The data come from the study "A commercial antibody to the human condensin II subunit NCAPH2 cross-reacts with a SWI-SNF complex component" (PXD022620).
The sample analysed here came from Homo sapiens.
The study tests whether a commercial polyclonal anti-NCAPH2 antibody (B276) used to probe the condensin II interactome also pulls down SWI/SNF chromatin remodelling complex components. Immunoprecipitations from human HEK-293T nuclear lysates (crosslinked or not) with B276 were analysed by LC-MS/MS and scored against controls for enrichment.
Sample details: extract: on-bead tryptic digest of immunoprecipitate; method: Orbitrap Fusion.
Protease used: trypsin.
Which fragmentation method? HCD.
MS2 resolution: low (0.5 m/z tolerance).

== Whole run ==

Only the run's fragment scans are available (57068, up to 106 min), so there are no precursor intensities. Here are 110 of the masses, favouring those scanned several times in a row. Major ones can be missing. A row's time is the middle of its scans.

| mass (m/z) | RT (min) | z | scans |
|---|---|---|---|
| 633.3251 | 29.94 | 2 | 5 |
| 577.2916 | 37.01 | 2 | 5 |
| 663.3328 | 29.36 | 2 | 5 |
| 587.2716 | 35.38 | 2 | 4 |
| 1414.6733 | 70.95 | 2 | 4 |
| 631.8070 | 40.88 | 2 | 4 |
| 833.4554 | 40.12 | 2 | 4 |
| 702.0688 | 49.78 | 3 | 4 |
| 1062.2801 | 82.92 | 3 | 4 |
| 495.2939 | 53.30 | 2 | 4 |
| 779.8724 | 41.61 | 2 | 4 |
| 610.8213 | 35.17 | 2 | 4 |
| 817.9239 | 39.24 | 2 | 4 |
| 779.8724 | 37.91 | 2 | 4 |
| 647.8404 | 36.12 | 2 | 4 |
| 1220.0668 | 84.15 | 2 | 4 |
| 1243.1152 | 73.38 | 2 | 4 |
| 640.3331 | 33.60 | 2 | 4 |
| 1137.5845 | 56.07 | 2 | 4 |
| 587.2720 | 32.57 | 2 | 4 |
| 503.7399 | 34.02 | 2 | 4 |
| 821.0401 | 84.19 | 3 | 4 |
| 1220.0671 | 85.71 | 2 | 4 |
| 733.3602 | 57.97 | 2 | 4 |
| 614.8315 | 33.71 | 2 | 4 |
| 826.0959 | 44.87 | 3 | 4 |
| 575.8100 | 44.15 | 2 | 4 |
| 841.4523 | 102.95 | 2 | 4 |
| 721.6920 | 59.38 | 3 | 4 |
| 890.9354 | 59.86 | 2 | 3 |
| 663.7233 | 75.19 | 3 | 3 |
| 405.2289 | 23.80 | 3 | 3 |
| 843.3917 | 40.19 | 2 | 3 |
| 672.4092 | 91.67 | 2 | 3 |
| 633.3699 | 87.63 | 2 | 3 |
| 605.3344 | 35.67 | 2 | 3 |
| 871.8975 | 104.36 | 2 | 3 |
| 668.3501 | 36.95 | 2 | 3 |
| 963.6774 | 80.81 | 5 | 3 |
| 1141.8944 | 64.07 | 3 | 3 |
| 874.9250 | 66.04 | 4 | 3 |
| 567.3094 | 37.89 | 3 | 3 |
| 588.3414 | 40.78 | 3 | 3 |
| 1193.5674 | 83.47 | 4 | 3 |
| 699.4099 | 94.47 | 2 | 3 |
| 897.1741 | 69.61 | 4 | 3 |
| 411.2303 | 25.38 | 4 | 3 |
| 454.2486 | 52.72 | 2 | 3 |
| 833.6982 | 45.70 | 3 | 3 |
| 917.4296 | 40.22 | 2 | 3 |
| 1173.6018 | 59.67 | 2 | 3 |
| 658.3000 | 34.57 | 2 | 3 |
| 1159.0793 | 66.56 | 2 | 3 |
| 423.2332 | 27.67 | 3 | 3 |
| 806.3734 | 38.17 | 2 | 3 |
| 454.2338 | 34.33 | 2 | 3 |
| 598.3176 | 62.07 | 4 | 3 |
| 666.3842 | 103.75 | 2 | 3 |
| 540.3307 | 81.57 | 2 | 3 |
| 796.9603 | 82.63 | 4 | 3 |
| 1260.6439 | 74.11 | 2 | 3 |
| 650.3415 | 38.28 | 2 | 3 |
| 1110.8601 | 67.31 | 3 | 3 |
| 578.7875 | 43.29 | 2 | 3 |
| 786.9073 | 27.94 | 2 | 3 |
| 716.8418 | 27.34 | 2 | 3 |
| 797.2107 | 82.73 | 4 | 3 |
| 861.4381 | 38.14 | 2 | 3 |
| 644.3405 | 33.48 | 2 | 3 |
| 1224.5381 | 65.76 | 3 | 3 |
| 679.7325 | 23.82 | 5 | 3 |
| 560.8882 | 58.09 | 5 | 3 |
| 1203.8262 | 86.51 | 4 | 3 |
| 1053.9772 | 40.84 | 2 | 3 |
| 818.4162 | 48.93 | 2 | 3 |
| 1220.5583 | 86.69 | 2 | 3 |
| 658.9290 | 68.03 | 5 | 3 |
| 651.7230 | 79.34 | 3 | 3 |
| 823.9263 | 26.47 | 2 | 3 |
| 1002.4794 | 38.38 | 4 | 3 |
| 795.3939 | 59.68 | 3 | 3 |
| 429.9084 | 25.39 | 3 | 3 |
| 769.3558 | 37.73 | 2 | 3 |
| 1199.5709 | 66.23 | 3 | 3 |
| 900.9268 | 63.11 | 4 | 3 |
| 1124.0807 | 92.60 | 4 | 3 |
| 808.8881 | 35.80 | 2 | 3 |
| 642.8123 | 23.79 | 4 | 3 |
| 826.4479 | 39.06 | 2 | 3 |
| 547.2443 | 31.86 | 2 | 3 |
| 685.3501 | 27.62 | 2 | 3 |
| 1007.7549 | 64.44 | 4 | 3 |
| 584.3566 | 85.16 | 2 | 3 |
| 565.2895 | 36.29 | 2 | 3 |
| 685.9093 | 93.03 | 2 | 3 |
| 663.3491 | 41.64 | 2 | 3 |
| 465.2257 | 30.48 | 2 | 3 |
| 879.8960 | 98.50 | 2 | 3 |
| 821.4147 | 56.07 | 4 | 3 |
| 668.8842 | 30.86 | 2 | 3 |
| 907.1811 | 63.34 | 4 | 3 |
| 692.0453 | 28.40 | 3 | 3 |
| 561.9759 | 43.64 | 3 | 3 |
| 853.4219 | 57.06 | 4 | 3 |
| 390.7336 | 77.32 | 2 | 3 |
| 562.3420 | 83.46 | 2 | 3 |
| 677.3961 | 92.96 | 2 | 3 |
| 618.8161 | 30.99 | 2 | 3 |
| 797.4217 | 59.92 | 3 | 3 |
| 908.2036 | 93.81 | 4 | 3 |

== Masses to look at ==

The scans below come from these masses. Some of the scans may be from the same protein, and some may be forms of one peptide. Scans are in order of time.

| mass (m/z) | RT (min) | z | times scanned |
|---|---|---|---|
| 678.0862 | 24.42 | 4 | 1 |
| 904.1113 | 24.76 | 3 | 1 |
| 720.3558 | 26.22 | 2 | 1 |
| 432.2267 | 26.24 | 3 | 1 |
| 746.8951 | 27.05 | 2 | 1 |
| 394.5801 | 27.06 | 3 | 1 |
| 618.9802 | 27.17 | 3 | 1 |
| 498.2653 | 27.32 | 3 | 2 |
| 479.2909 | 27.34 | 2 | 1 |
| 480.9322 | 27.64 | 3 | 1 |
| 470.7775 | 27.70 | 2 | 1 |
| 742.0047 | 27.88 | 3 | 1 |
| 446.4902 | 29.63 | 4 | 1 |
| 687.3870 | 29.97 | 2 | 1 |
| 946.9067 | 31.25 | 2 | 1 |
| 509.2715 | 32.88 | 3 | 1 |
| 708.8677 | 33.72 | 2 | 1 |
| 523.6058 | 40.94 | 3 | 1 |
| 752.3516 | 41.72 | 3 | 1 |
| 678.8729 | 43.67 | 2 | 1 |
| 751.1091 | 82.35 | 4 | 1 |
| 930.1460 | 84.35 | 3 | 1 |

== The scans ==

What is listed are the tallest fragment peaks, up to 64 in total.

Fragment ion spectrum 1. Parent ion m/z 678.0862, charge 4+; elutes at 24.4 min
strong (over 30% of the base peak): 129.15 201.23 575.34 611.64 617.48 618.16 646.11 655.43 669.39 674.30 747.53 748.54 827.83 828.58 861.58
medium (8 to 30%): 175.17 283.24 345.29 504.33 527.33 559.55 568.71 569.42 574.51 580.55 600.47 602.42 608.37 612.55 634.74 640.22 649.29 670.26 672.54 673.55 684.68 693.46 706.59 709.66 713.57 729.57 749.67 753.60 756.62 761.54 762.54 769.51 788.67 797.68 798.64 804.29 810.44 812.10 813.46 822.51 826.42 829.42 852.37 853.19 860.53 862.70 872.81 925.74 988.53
Sequence: EVAEKQEATRQDHAQQLATAAEER - 99%
From: Nuclear mitotic apparatus protein 1 (NUMA1, Q14980)
Annotation: 617.48 = b16+++ | 747.53 = y7 | 827.83 = y22+++ | 575.34 = y5 | 655.43 = b17+++ | 861.58 = b15++ | 748.54 = y7 iso1 | 201.23 = a2 | 860.53 = y8 | 797.68 = b14++ | 788.67 = b14-H2O++ | 504.33 = y4 | 925.74 = b16++ | 988.53 = y9 | 175.17 = y1 | 804.29 = y21+++ | 693.46 = b12++

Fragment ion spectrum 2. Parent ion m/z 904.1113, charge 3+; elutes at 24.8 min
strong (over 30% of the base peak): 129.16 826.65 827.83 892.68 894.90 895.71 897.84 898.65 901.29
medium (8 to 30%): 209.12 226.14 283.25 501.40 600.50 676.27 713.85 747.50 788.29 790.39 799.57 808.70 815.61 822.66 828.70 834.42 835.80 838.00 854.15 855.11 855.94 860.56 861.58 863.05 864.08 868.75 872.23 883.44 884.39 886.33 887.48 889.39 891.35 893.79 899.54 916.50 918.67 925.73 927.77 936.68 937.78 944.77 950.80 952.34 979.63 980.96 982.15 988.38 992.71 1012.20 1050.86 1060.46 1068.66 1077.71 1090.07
Sequence: unassigned

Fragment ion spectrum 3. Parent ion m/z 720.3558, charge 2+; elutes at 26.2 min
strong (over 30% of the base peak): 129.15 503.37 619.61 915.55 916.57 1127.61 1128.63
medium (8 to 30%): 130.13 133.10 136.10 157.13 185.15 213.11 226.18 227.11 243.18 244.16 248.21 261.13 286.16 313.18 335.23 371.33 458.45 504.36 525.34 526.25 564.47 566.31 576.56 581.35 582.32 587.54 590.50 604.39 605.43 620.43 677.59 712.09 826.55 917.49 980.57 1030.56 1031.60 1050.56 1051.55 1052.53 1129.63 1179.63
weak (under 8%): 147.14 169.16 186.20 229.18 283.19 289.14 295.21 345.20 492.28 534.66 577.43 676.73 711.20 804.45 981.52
Sequence: SPQPDPVDTPASTK - 99%
From: Proliferation marker protein Ki-67 (MKI67, P46013)
Annotation: 1127.61 = y11 | 1128.63 = y11 iso1 | 915.55 = y9 | 916.57 = y9 iso1 | 619.61 = y12-H2O++ | 129.15 = y1-H2O | 503.37 = y5 | 604.39 = y6 | 458.45 = y9++ | 313.18 = b3 | 157.13 = a2 | 525.34 = b5 | 185.15 = b2 | 564.47 = y11++ | 605.43 = y6 iso1 | 504.36 = y5 iso1 | 1030.56 = y10 | 526.25 = b5 iso1 | 335.23 = y3 | 248.21 = y2 | 1031.60 = y10 iso1 | 147.14 = y1 | 295.21 = b3-H2O

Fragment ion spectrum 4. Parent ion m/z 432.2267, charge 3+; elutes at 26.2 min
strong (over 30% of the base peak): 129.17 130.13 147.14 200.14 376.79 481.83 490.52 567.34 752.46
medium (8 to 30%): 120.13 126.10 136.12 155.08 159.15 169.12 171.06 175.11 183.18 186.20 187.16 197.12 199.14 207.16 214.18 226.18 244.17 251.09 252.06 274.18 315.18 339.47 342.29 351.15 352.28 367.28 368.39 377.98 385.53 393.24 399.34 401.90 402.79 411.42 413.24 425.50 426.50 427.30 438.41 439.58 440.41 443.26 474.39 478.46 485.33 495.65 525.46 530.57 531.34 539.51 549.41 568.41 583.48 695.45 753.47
Sequence: ESVNLGKSEGFK - 99%
From: Proliferation marker protein Ki-67 (MKI67, P46013)
Annotation: 129.17 = y1-H2O | 752.46 = y7 | 376.79 = y7++ | 567.34 = y5 | 490.52 = y9++ | 147.14 = y1 | 351.15 = y3 | 753.47 = y7 iso1 | 568.41 = y5 iso1 | 426.50 = precursor-H2O+++ | 120.13 = imm(F) | 695.45 = y6 | 199.14 = b2-H2O | 583.48 = y11++ | 413.24 = b4-NH3

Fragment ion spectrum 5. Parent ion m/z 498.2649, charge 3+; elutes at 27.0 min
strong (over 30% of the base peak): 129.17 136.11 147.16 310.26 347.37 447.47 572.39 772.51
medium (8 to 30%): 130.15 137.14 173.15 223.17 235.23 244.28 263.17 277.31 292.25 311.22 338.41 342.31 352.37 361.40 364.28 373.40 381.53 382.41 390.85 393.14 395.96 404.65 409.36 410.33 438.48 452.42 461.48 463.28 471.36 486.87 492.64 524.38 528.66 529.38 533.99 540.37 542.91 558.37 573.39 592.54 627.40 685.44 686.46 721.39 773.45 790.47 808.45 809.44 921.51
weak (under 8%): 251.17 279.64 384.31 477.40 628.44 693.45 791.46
Sequence: GRKESYSIYVYK - 99%
From: Histone H2B type 3-B (H2BC26, Q8N257)
Annotation: 136.11 = imm(Y) | 310.26 = y2 | 572.39 = y4 | 129.17 = y1-H2O | 147.16 = y1 | 772.51 = y6 | 492.64 = precursor-H2O+++ | 409.36 = y3 | 573.39 = y4 iso1 | 773.45 = y6 iso1 | 685.44 = y5 | 542.91 = b9++ | 558.37 = b5 | 808.45 = b7 | 790.47 = b7-H2O | 461.48 = b8++ | 352.37 = b6-H2O++ | 361.40 = b6++ | 471.36 = b4 | 533.99 = b9-H2O++ | 452.42 = b8-H2O++ | 721.39 = b6 | 540.37 = b5-H2O | 686.46 = y5 iso1 | 292.25 = y2-H2O | 809.44 = b7 iso1 | 592.54 = b10++ | 342.31 = b3 | 921.51 = b8 | 693.45 = a6 | 279.64 = b5++

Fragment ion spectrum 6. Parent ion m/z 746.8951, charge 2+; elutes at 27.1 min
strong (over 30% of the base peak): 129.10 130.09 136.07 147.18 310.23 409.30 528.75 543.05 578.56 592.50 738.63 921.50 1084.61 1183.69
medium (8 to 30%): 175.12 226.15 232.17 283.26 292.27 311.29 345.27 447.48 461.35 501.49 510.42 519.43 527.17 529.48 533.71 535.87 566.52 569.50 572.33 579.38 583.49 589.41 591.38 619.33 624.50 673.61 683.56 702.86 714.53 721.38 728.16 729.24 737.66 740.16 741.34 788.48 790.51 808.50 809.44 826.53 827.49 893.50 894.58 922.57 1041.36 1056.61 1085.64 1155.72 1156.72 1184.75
Same neutral mass as scan 5, in a different charge state and at about the same time. The peaks in common include scan 5's b7, b8, b9++, b10++, y1, y2, y3 and y4.
Sequence: GRKESYSIYVYK - 98%
From: Histone H2B type 3-B (H2BC26, Q8N257)
Annotation: 129.10 = y1-H2O | 310.23 = y2 | 1084.61 = b9 | 1183.69 = b10 | 136.07 = imm(Y) | 147.18 = y1 | 543.05 = b9++ | 592.50 = b10++ | 921.50 = b8 | 409.30 = y3 | 1155.72 = a10 | 1184.75 = b10 iso1 | 1085.64 = b9 iso1 | 1056.61 = a9 | 572.33 = y4 | 922.57 = b8 iso1 | 790.51 = b7-H2O | 292.27 = y2-H2O | 893.50 = a8 | 808.50 = b7 | 721.38 = b6

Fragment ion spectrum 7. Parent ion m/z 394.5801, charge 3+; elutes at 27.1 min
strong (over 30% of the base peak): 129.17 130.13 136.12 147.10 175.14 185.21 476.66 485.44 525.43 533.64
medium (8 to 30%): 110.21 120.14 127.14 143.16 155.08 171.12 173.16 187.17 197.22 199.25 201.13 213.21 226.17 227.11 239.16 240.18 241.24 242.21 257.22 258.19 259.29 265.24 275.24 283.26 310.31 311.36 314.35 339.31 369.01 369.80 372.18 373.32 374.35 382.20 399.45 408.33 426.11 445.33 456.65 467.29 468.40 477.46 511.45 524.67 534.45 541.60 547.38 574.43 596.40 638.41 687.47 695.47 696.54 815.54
Sequence: VLGPKIEAVQK - 99%
From: Hepatoma-derived growth factor-related protein 2 (HDGFL2, Q7Z4V5)
Annotation: 129.17 = y1-H2O | 185.21 = a2 | 147.10 = y1 | 485.44 = y9++ | 687.47 = y6 | 574.43 = y5 | 257.22 = y2-H2O | 275.24 = y2 | 374.35 = y3 | 213.21 = b2 | 242.21 = a3 | 815.54 = y7 | 445.33 = y4 | 408.33 = y7++

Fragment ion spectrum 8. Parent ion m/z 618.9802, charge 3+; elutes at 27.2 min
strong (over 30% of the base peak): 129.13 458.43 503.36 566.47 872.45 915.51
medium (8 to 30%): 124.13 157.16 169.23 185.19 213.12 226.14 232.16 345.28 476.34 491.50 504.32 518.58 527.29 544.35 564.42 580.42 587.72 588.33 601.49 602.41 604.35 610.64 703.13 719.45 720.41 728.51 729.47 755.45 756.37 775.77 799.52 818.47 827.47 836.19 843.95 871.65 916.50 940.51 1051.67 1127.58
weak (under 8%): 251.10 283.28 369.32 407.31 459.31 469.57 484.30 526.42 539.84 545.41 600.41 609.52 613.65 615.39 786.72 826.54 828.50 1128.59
Compared with scan 3, the neutral mass is about 415.22 Da heavier. Recurring here: scan 3's y6, y9, y9++, y11 and y11++. Moved by the same mass: that scan's b2 to 600.41 (b6 here), b3 to 728.51 (b7 here), b5 to 940.51 (b9 here).
Sequence: IACKSPQPDPVDTPASTK - 90%
From: Proliferation marker protein Ki-67 (MKI67, P46013)
Annotation: 915.51 = y9 | 129.13 = y1-H2O | 458.43 = y9++ | 503.36 = y5 or b5 | 719.45 = y7 | 916.50 = y9 iso1 | 728.51 = b7 | 836.19 = y16++ | 185.19 = b2 | 1127.58 = y11 | 157.16 = a2 | 818.47 = y8 | 940.51 = b9 | 729.47 = b7 iso1 | 604.35 = y6 | 871.65 = y17++ | 564.42 = y11++ | 1128.59 = y11 iso1 | 600.41 = b6

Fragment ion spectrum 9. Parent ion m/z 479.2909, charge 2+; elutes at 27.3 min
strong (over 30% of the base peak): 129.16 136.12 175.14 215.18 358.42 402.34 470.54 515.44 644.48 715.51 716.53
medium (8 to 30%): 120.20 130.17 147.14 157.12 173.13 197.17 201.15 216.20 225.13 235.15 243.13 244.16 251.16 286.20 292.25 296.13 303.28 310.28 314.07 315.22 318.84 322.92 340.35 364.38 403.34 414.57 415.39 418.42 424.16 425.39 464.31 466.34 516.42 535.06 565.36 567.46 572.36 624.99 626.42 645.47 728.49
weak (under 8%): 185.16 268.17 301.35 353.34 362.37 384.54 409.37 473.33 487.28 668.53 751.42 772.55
Sequence: ELAELVKR - 99%
From: Chromatin modification-related protein MEAF6 (MEAF6, Q9HAF1)
Annotation: 715.51 = y6 | 470.54 = precursor-H2O++ | 215.18 = a2 | 716.53 = y6 iso1 | 515.44 = y4 | 175.14 = y1 | 644.48 = y5 | 358.42 = y6++ | 402.34 = y3 | 303.28 = y2 | 243.13 = b2 | 645.47 = y5 iso1 | 516.42 = y4 iso1 | 296.13 = b3-H2O | 225.13 = b2-H2O | 626.42 = y5-H2O | 403.34 = y3 iso1 | 286.20 = a3 or y2-NH3 | 322.92 = y5++ | 157.12 = y1-H2O

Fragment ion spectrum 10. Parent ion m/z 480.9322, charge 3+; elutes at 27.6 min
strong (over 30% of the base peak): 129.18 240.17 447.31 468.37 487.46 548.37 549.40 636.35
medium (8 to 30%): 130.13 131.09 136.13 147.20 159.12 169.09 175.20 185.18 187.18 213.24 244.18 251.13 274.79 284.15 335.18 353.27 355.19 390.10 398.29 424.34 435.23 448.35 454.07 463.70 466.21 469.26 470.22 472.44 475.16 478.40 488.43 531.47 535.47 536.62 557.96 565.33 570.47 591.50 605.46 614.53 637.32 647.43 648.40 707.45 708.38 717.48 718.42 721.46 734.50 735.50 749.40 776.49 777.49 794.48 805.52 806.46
Sequence: (-17.03)-QKLDPAASVTGSKR - 99%
From: Proliferation marker protein Ki-67 (MKI67, P46013)
Annotation: 548.37 = y5 | 487.46 = y10++ | 447.31 = y4 | 468.37 = b4 | 549.40 = y5 iso1 | 636.35 = b6 | 240.17 = b2 | 734.50 = y7 | 175.20 = y1 | 647.43 = y6 | 805.52 = y8 | 776.49 = b8-H2O | 469.26 = b4 iso1 | 707.45 = b7 | 794.48 = b8 | 565.33 = b5 | 637.32 = b6 iso1 | 448.35 = y4 iso1 | 353.27 = b3 | 806.46 = y8 iso1 | 735.50 = y7 iso1 | 777.49 = b8-H2O iso1

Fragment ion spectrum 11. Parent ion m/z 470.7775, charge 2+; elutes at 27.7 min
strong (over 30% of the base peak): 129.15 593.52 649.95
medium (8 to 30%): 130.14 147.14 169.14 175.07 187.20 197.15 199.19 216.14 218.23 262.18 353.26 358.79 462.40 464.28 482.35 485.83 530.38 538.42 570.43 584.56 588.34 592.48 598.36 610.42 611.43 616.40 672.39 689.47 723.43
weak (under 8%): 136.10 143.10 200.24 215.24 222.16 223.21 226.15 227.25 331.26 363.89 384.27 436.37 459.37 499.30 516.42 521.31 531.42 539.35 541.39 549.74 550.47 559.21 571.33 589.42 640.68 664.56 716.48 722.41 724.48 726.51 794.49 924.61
Sequence: (-17.03)-QLKEQLAK - 99%
From: Nuclear mitotic apparatus protein 1 (NUMA1, Q14980) (or a close relative)
Annotation: 129.15 = y1-H2O | 147.14 = y1 | 610.42 = b5 | 588.34 = y5 | 218.23 = y2 | 358.79 = y6++ | 723.43 = b6 | 197.15 = a2 | 482.35 = b4 | 464.28 = b4-H2O | 611.43 = b5 iso1 | 353.26 = b3 | 459.37 = y4 | 794.49 = b7 | 724.48 = b6 iso1 | 589.42 = y5 iso1 | 331.26 = y3 | 716.48 = y6

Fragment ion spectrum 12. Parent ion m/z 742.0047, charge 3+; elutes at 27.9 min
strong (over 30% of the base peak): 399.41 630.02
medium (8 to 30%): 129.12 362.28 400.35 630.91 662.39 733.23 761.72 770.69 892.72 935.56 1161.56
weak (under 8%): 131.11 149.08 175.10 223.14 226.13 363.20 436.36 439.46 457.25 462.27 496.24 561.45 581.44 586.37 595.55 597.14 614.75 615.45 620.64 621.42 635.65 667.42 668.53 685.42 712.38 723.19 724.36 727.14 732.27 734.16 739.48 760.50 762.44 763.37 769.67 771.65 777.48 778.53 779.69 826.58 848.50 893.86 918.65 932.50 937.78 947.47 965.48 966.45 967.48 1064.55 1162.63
Sequence: TTKMPCESSPPESADTPTSTR with an M+1 precursor - 90%
From: Proliferation marker protein Ki-67 (MKI67, P46013)
Annotation: 630.02 = y12++ | 935.56 = y9 | 1161.56 = y11 | 662.39 = y6 or b6 | 777.48 = y7 | 965.48 = b9 | 561.45 = y5 | 581.44 = y11++ | 1162.63 = y11 iso1 | 462.27 = b4 | 848.50 = y8 | 1064.55 = y10 | 966.45 = b9 iso1 | 778.53 = y7 iso1

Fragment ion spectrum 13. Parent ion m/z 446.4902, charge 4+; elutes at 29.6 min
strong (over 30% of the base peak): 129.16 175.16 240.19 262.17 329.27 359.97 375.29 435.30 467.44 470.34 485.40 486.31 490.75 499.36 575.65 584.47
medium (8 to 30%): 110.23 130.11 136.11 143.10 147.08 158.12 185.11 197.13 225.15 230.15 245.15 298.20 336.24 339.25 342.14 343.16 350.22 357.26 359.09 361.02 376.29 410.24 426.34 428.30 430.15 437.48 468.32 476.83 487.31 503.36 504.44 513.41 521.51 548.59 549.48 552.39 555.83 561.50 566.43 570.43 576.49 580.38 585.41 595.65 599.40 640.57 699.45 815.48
Sequence: EKVAGIESHSELQISR - 99%
From: Nuclear mitotic apparatus protein 1 (NUMA1, Q14980)
Annotation: 375.29 = y3 | 262.17 = y2 | 175.16 = y1 | 584.47 = b11++ | 486.31 = y4-NH3 | 240.19 = b2-H2O | 329.27 = a3 | 485.40 = y8++ or b5 | 503.36 = y4 | 230.15 = a2 | 699.45 = a7 | 357.26 = b3 | 376.29 = y3 iso1 | 110.23 = imm(H) | 428.30 = b4 | 410.24 = b4-H2O | 245.15 = y2-NH3 | 580.38 = b6-H2O | 339.25 = b3-H2O | 570.43 = a6 | 158.12 = y1-NH3 | 815.48 = y7-NH3 | 599.40 = y5-NH3

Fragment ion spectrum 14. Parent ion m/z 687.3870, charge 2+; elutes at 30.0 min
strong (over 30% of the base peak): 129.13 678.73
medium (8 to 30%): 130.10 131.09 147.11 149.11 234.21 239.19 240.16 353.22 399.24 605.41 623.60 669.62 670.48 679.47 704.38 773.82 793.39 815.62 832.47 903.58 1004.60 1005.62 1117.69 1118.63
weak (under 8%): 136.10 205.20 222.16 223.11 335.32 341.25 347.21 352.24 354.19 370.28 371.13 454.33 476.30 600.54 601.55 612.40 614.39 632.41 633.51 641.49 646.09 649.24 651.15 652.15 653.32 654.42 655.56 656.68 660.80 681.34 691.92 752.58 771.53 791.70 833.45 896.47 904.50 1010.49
Sequence: QKLTAQVEELSK - 99%
From: a variant or close relative of Nuclear mitotic apparatus protein 1 (NUMA1, Q14980)
Annotation: 678.73 = precursor-H2O++ | 129.13 = y1-H2O | 1004.60 = y9 | 1117.69 = y10 | 240.16 = b2-NH3 | 239.19 = b2-H2O | 903.58 = y8 | 1118.63 = y10 iso1 | 1005.62 = y9 iso1 | 623.60 = y11++ | 147.11 = y1 | 832.47 = y7 | 670.48 = b6 | 605.41 = y5 | 704.38 = y6 | 234.21 = y2 | 904.50 = y8 iso1 | 370.28 = b3 | 347.21 = y3 | 833.45 = y7 iso1 | 476.30 = y4 | 352.24 = b3-H2O | 752.58 = b7-NH3 | 1010.49 = b9-NH3 | 454.33 = b4-NH3

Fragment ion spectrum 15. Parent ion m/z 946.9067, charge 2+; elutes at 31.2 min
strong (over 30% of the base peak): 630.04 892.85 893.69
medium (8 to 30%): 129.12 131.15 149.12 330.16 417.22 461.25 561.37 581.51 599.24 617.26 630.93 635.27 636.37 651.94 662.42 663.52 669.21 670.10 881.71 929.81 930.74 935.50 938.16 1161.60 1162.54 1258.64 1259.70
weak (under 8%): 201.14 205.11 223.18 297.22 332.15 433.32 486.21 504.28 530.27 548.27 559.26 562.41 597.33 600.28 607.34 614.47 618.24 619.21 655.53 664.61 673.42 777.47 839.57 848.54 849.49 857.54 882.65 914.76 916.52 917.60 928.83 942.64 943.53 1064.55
Sequence: MPCESSPPESADTPTSTR - 90%
From: Proliferation marker protein Ki-67 (MKI67, P46013)
Annotation: 630.04 = y12++ | 662.42 = y6 | 1258.64 = y12 | 1161.60 = y11 | 561.37 = y5 | 881.71 = y17++ | 935.50 = y9 | 617.26 = b6-H2O | 461.25 = b4 | 635.27 = b6 | 938.16 = precursor-H2O++ | 1162.54 = y11 iso1 | 1259.70 = y12 iso1 | 663.52 = y6 iso1 | 581.51 = y11++ | 848.54 = y8 | 201.14 = a2 | 548.27 = b5 | 777.47 = y7 | 332.15 = b3 | 607.34 = a6 | 1064.55 = y10 | 433.32 = a4 | 562.41 = y5 iso1 | 673.42 = y13++ | 530.27 = b5-H2O | 849.49 = y8 iso1

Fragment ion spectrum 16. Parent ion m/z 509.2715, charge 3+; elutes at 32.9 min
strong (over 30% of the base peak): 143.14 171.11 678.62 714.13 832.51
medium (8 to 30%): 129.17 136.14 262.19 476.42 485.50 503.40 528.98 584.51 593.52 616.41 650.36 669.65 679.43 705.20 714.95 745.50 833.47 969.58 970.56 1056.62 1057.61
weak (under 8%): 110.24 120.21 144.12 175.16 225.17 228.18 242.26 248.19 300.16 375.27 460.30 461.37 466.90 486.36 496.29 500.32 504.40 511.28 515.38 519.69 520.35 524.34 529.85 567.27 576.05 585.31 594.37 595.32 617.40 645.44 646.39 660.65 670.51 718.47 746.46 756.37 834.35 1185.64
Relative to scan 13, this peptide measures about 257.14 Da lighter. Recurring here: that scan's y1, y2 and y3. Moved by the same mass: scan 13's b4 to 171.11 (b2 here).
Sequence: VAGIESHSELQISR - 99%
From: Nuclear mitotic apparatus protein 1 (NUMA1, Q14980)
Annotation: 678.62 = y12++ | 714.13 = y13++ | 143.14 = a2 | 832.51 = y7 | 171.11 = b2 | 593.52 = y10++ | 528.98 = y9++ | 485.50 = y8++ | 833.47 = y7 iso1 | 584.51 = y10-H2O++ | 669.65 = y12-H2O++ | 969.58 = y8 | 1056.62 = y9 | 745.50 = y6 | 616.41 = y5 | 970.56 = y8 iso1 | 476.42 = y8-H2O++ or y13+++ | 262.19 = y2 | 1057.61 = y9 iso1 | 375.27 = y3 | 175.16 = y1 | 228.18 = b3 | 617.40 = y5 iso1 | 746.46 = y6 iso1 | 1185.64 = y10 | 110.24 = imm(H)

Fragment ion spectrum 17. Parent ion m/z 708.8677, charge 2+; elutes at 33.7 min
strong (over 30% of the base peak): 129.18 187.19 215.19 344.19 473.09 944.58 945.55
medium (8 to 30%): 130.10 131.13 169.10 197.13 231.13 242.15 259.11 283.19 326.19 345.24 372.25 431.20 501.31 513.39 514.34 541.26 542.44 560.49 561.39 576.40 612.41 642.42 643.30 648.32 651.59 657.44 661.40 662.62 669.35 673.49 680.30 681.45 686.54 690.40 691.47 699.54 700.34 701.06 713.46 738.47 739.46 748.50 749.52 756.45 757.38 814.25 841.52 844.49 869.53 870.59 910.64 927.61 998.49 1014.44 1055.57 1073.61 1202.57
Sequence: TLEEPVSTEKNIG - 99%
From: Protein SCAF11 (SCAF11, Q99590)
Annotation: 187.19 = a2 | 944.58 = y9 | 215.19 = b2 | 473.09 = y9++ or b4 | 344.19 = b3 | 945.55 = y9 iso1 | 748.50 = y7 | 756.45 = b7 | 431.20 = y4 | 560.49 = y5 | 661.40 = y6 | 1073.61 = y10 | 197.13 = b2-H2O | 326.19 = b3-H2O | 757.38 = b7 iso1 | 1055.57 = y10-H2O | 669.35 = b6 | 738.47 = b7-H2O | 749.52 = y7 iso1 | 1202.57 = y11

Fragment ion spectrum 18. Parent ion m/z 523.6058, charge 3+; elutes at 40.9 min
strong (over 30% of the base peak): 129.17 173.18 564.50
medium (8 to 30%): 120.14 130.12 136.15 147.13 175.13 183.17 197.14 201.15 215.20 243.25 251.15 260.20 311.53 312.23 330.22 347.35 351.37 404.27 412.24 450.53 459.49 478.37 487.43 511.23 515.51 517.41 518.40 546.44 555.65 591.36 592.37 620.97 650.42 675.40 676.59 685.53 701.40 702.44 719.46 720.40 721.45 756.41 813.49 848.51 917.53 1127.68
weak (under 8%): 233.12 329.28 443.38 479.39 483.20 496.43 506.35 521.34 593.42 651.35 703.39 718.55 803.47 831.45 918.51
Sequence: AEKASYAEQLSMLK - 99%
From: Nuclear mitotic apparatus protein 1 (NUMA1, Q14980)
Annotation: 173.18 = a2 | 129.17 = y1-H2O | 201.15 = b2 | 620.97 = y11++ | 136.15 = imm(Y) | 591.36 = y5 | 478.37 = y4 | 147.13 = y1 | 650.42 = b6 | 721.45 = b7 | 487.43 = b5 | 719.46 = y6 | 702.44 = y6-NH3 | 260.20 = y2 | 546.44 = b10++ | 848.51 = y7 | 592.37 = y5 iso1 | 312.23 = b3-NH3 | 243.25 = y2-NH3 | 183.17 = b2-H2O | 479.39 = y4 iso1 | 329.28 = b3 | 831.45 = y7-NH3 | 651.35 = b6 iso1

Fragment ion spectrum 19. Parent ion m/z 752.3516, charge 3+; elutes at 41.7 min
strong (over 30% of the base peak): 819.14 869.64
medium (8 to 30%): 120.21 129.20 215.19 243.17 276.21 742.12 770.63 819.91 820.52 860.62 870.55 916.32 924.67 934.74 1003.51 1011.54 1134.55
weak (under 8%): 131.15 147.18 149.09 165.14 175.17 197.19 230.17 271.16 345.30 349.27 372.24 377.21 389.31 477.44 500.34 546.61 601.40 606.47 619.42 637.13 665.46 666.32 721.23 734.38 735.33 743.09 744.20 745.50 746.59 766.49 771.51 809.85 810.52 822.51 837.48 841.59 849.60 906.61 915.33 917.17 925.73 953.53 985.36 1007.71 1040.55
Sequence: ELFQTPGPSEESMTDEKTTK - 99%
From: Proliferation marker protein Ki-67 (MKI67, P46013)
Annotation: 819.14 = y15++ | 869.64 = y16++ | 120.21 = imm(F) | 215.19 = a2 | 129.20 = y1-H2O | 770.63 = y14++ | 742.12 = y13++ | 243.17 = b2 | 924.67 = y17-H2O++ | 860.62 = y16-H2O++ | 822.51 = y7 | 1040.55 = y9 | 606.47 = y5 | 372.24 = b3-H2O | 601.40 = b5-H2O | 349.27 = y3 | 953.53 = y8 | 619.42 = b5 | 500.34 = b4-H2O | 147.18 = y1

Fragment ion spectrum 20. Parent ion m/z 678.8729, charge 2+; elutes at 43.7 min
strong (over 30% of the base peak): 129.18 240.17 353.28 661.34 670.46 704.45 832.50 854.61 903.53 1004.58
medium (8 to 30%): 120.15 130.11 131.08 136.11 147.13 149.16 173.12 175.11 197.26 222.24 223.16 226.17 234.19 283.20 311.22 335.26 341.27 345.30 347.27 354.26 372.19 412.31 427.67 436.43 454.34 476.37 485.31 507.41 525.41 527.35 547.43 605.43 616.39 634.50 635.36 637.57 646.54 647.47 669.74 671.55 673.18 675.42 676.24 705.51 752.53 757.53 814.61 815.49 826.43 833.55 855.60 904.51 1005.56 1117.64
Against scan 14, the neutral mass is about 17.03 Da lighter. The peaks in common include scan 14's y3, y4, y5, y6, y7, y8, y9 and y10. Shifted by that mass: that scan's b3 to 353.28.
Sequence: (-17.03)-QKLTAQVEELSK - 99%
From: a variant or close relative of Nuclear mitotic apparatus protein 1 (NUMA1, Q14980)
Annotation: 129.18 = y1-H2O | 903.53 = y8 | 1004.58 = y9 | 353.28 = b3 | 240.17 = b2 | 832.50 = y7 | 704.45 = y6 | 635.36 = b6-H2O | 335.26 = b3-H2O | 1005.56 = y9 iso1 | 605.43 = y5 | 904.51 = y8 iso1 | 454.34 = b4 | 234.19 = y2 | 815.49 = y7-NH3 | 1117.64 = y10 | 833.55 = y7 iso1 | 222.24 = b2-H2O | 147.13 = y1 | 752.53 = b7 | 347.27 = y3 | 705.51 = y6 iso1 | 525.41 = b5 | 507.41 = b5-H2O | 476.37 = y4

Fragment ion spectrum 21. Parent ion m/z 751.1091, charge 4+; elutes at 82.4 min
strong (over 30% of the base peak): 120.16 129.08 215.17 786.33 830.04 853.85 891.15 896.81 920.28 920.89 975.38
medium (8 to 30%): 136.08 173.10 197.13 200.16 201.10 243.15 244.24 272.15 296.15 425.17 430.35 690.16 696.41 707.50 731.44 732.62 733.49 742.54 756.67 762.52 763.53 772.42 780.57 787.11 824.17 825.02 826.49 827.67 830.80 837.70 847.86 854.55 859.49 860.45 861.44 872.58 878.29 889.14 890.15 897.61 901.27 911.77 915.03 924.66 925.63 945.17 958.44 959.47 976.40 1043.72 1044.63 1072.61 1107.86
Sequence: ELAEAMAAQHTAESECEQLVKEVAAWR with an M+1 precursor - 35%; or ELAEAMAAQHTAESECEQ[+0.9840]LVKEVAAWR - 25%; or ELAEAMAAQ[+0.9840]HTAESECEQLVKEVAAWR - 15%; or none of these - 25%
From: Nuclear mitotic apparatus protein 1 (NUMA1, Q14980), if the peptide is right
Annotation for the leading candidate: 853.85 = y23+++ | 830.04 = y22+++ | 786.33 = y21+++ | 920.28 = y25+++ | 215.17 = a2 | 896.81 = y24+++ | 975.38 = y17++ | 859.49 = y7 | 1043.72 = y18++ | 924.66 = y16++ | 958.44 = y8 | 731.44 = y6 | 243.15 = b2 | 860.45 = y7 iso1 | 425.17 = b4-H2O | 1107.86 = y19++ | 889.14 = y15++ | 901.27 = b17++ | 430.35 = y7++ | 296.15 = b3-H2O

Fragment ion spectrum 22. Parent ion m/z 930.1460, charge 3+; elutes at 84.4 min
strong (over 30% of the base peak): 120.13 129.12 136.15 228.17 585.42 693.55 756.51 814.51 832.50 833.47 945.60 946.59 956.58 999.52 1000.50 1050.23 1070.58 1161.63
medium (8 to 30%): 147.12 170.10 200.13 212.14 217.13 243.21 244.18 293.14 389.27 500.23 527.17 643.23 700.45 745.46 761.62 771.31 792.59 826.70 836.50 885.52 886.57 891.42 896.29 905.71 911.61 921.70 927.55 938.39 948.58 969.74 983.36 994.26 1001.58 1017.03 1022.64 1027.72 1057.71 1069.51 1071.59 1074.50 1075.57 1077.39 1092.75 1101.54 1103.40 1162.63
Sequence: KLENTGIEANVLCLESEISENILEK - 90%
From: Protein SCAF11 (SCAF11, Q99590)
Annotation: 129.12 = y1-H2O | 945.60 = y8 | 832.50 = y7 | 585.42 = b11++ | 1070.58 = b10 | 1161.63 = y10 | 814.51 = b15++ | 693.55 = b13++ | 833.47 = y7 iso1 | 956.58 = b9 | 946.59 = y8 iso1 | 756.51 = b7 | 389.27 = y3 | 885.52 = b8 | 1071.59 = b10 iso1 | 147.12 = y1 | 1162.63 = y10 iso1 | 1074.50 = y9 | 1017.03 = y18++ | 1022.64 = b19++ | 927.55 = y8-H2O | 745.46 = y6 | 243.21 = b4++

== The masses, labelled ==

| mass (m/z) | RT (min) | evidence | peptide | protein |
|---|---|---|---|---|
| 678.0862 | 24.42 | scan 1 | EVAEKQEATRQDHAQQLATAAEER | NUMA1 |
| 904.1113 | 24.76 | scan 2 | unlabelled | - |
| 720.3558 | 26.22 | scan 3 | SPQPDPVDTPASTK | MKI67 |
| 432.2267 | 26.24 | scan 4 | ESVNLGKSEGFK | MKI67 |
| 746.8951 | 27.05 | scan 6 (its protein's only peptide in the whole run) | GRKESYSIYVYK | H2BC26 (rests on one peptide) |
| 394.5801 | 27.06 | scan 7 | VLGPKIEAVQK | HDGFL2 |
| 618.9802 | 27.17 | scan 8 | IACKSPQPDPVDTPASTK | MKI67 |
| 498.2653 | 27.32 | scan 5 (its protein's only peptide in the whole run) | GRKESYSIYVYK | H2BC26 (rests on one peptide) |
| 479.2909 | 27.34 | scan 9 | ELAELVKR | MEAF6 |
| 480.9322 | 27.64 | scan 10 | (-17.03)-QKLDPAASVTGSKR | MKI67 |
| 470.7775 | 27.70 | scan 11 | (-17.03)-QLKEQLAK | NUMA1 (or a close relative) |
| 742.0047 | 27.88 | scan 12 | TTKMPCESSPPESADTPTSTR with an M+1 precursor | MKI67 |
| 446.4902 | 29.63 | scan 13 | EKVAGIESHSELQISR | NUMA1 |
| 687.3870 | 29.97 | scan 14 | QKLTAQVEELSK | a variant or close relative of NUMA1 |
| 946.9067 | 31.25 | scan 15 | MPCESSPPESADTPTSTR | MKI67 |
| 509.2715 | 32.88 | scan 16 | VAGIESHSELQISR | NUMA1 |
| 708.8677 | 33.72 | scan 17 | TLEEPVSTEKNIG | SCAF11 |
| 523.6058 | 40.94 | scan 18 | AEKASYAEQLSMLK | NUMA1 |
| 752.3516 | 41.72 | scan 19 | ELFQTPGPSEESMTDEKTTK | MKI67 |
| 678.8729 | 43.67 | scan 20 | (-17.03)-QKLTAQVEELSK | a variant or close relative of NUMA1 |
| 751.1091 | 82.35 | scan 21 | ELAEAMAAQHTAESECEQLVKEVAAWR with an M+1 precursor (only a guess) | NUMA1, if the peptide is right |
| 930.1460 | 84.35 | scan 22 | KLENTGIEANVLCLESEISENILEK | SCAF11 |

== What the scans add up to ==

- Scans 1, 11, 13, 14, 16, 18 and 20: 6 peptides of Nuclear mitotic apparatus protein 1 (NUMA1, Q14980) or of its close relatives. Scan 21 may belong here too.
- Scans 3, 4, 8, 10, 12, 15 and 19: 7 peptides of Proliferation marker protein Ki-67 (MKI67, P46013). These scans cover residues 373-384, 1107-1126, 1368-1388, 1440-1453 and 2340-2357 of its 3256 residues.
- Scans 17 and 22: 2 peptides of Protein SCAF11 (SCAF11, Q99590). These scans cover residues 494-518 and 1451-1463 of its 1463 residues.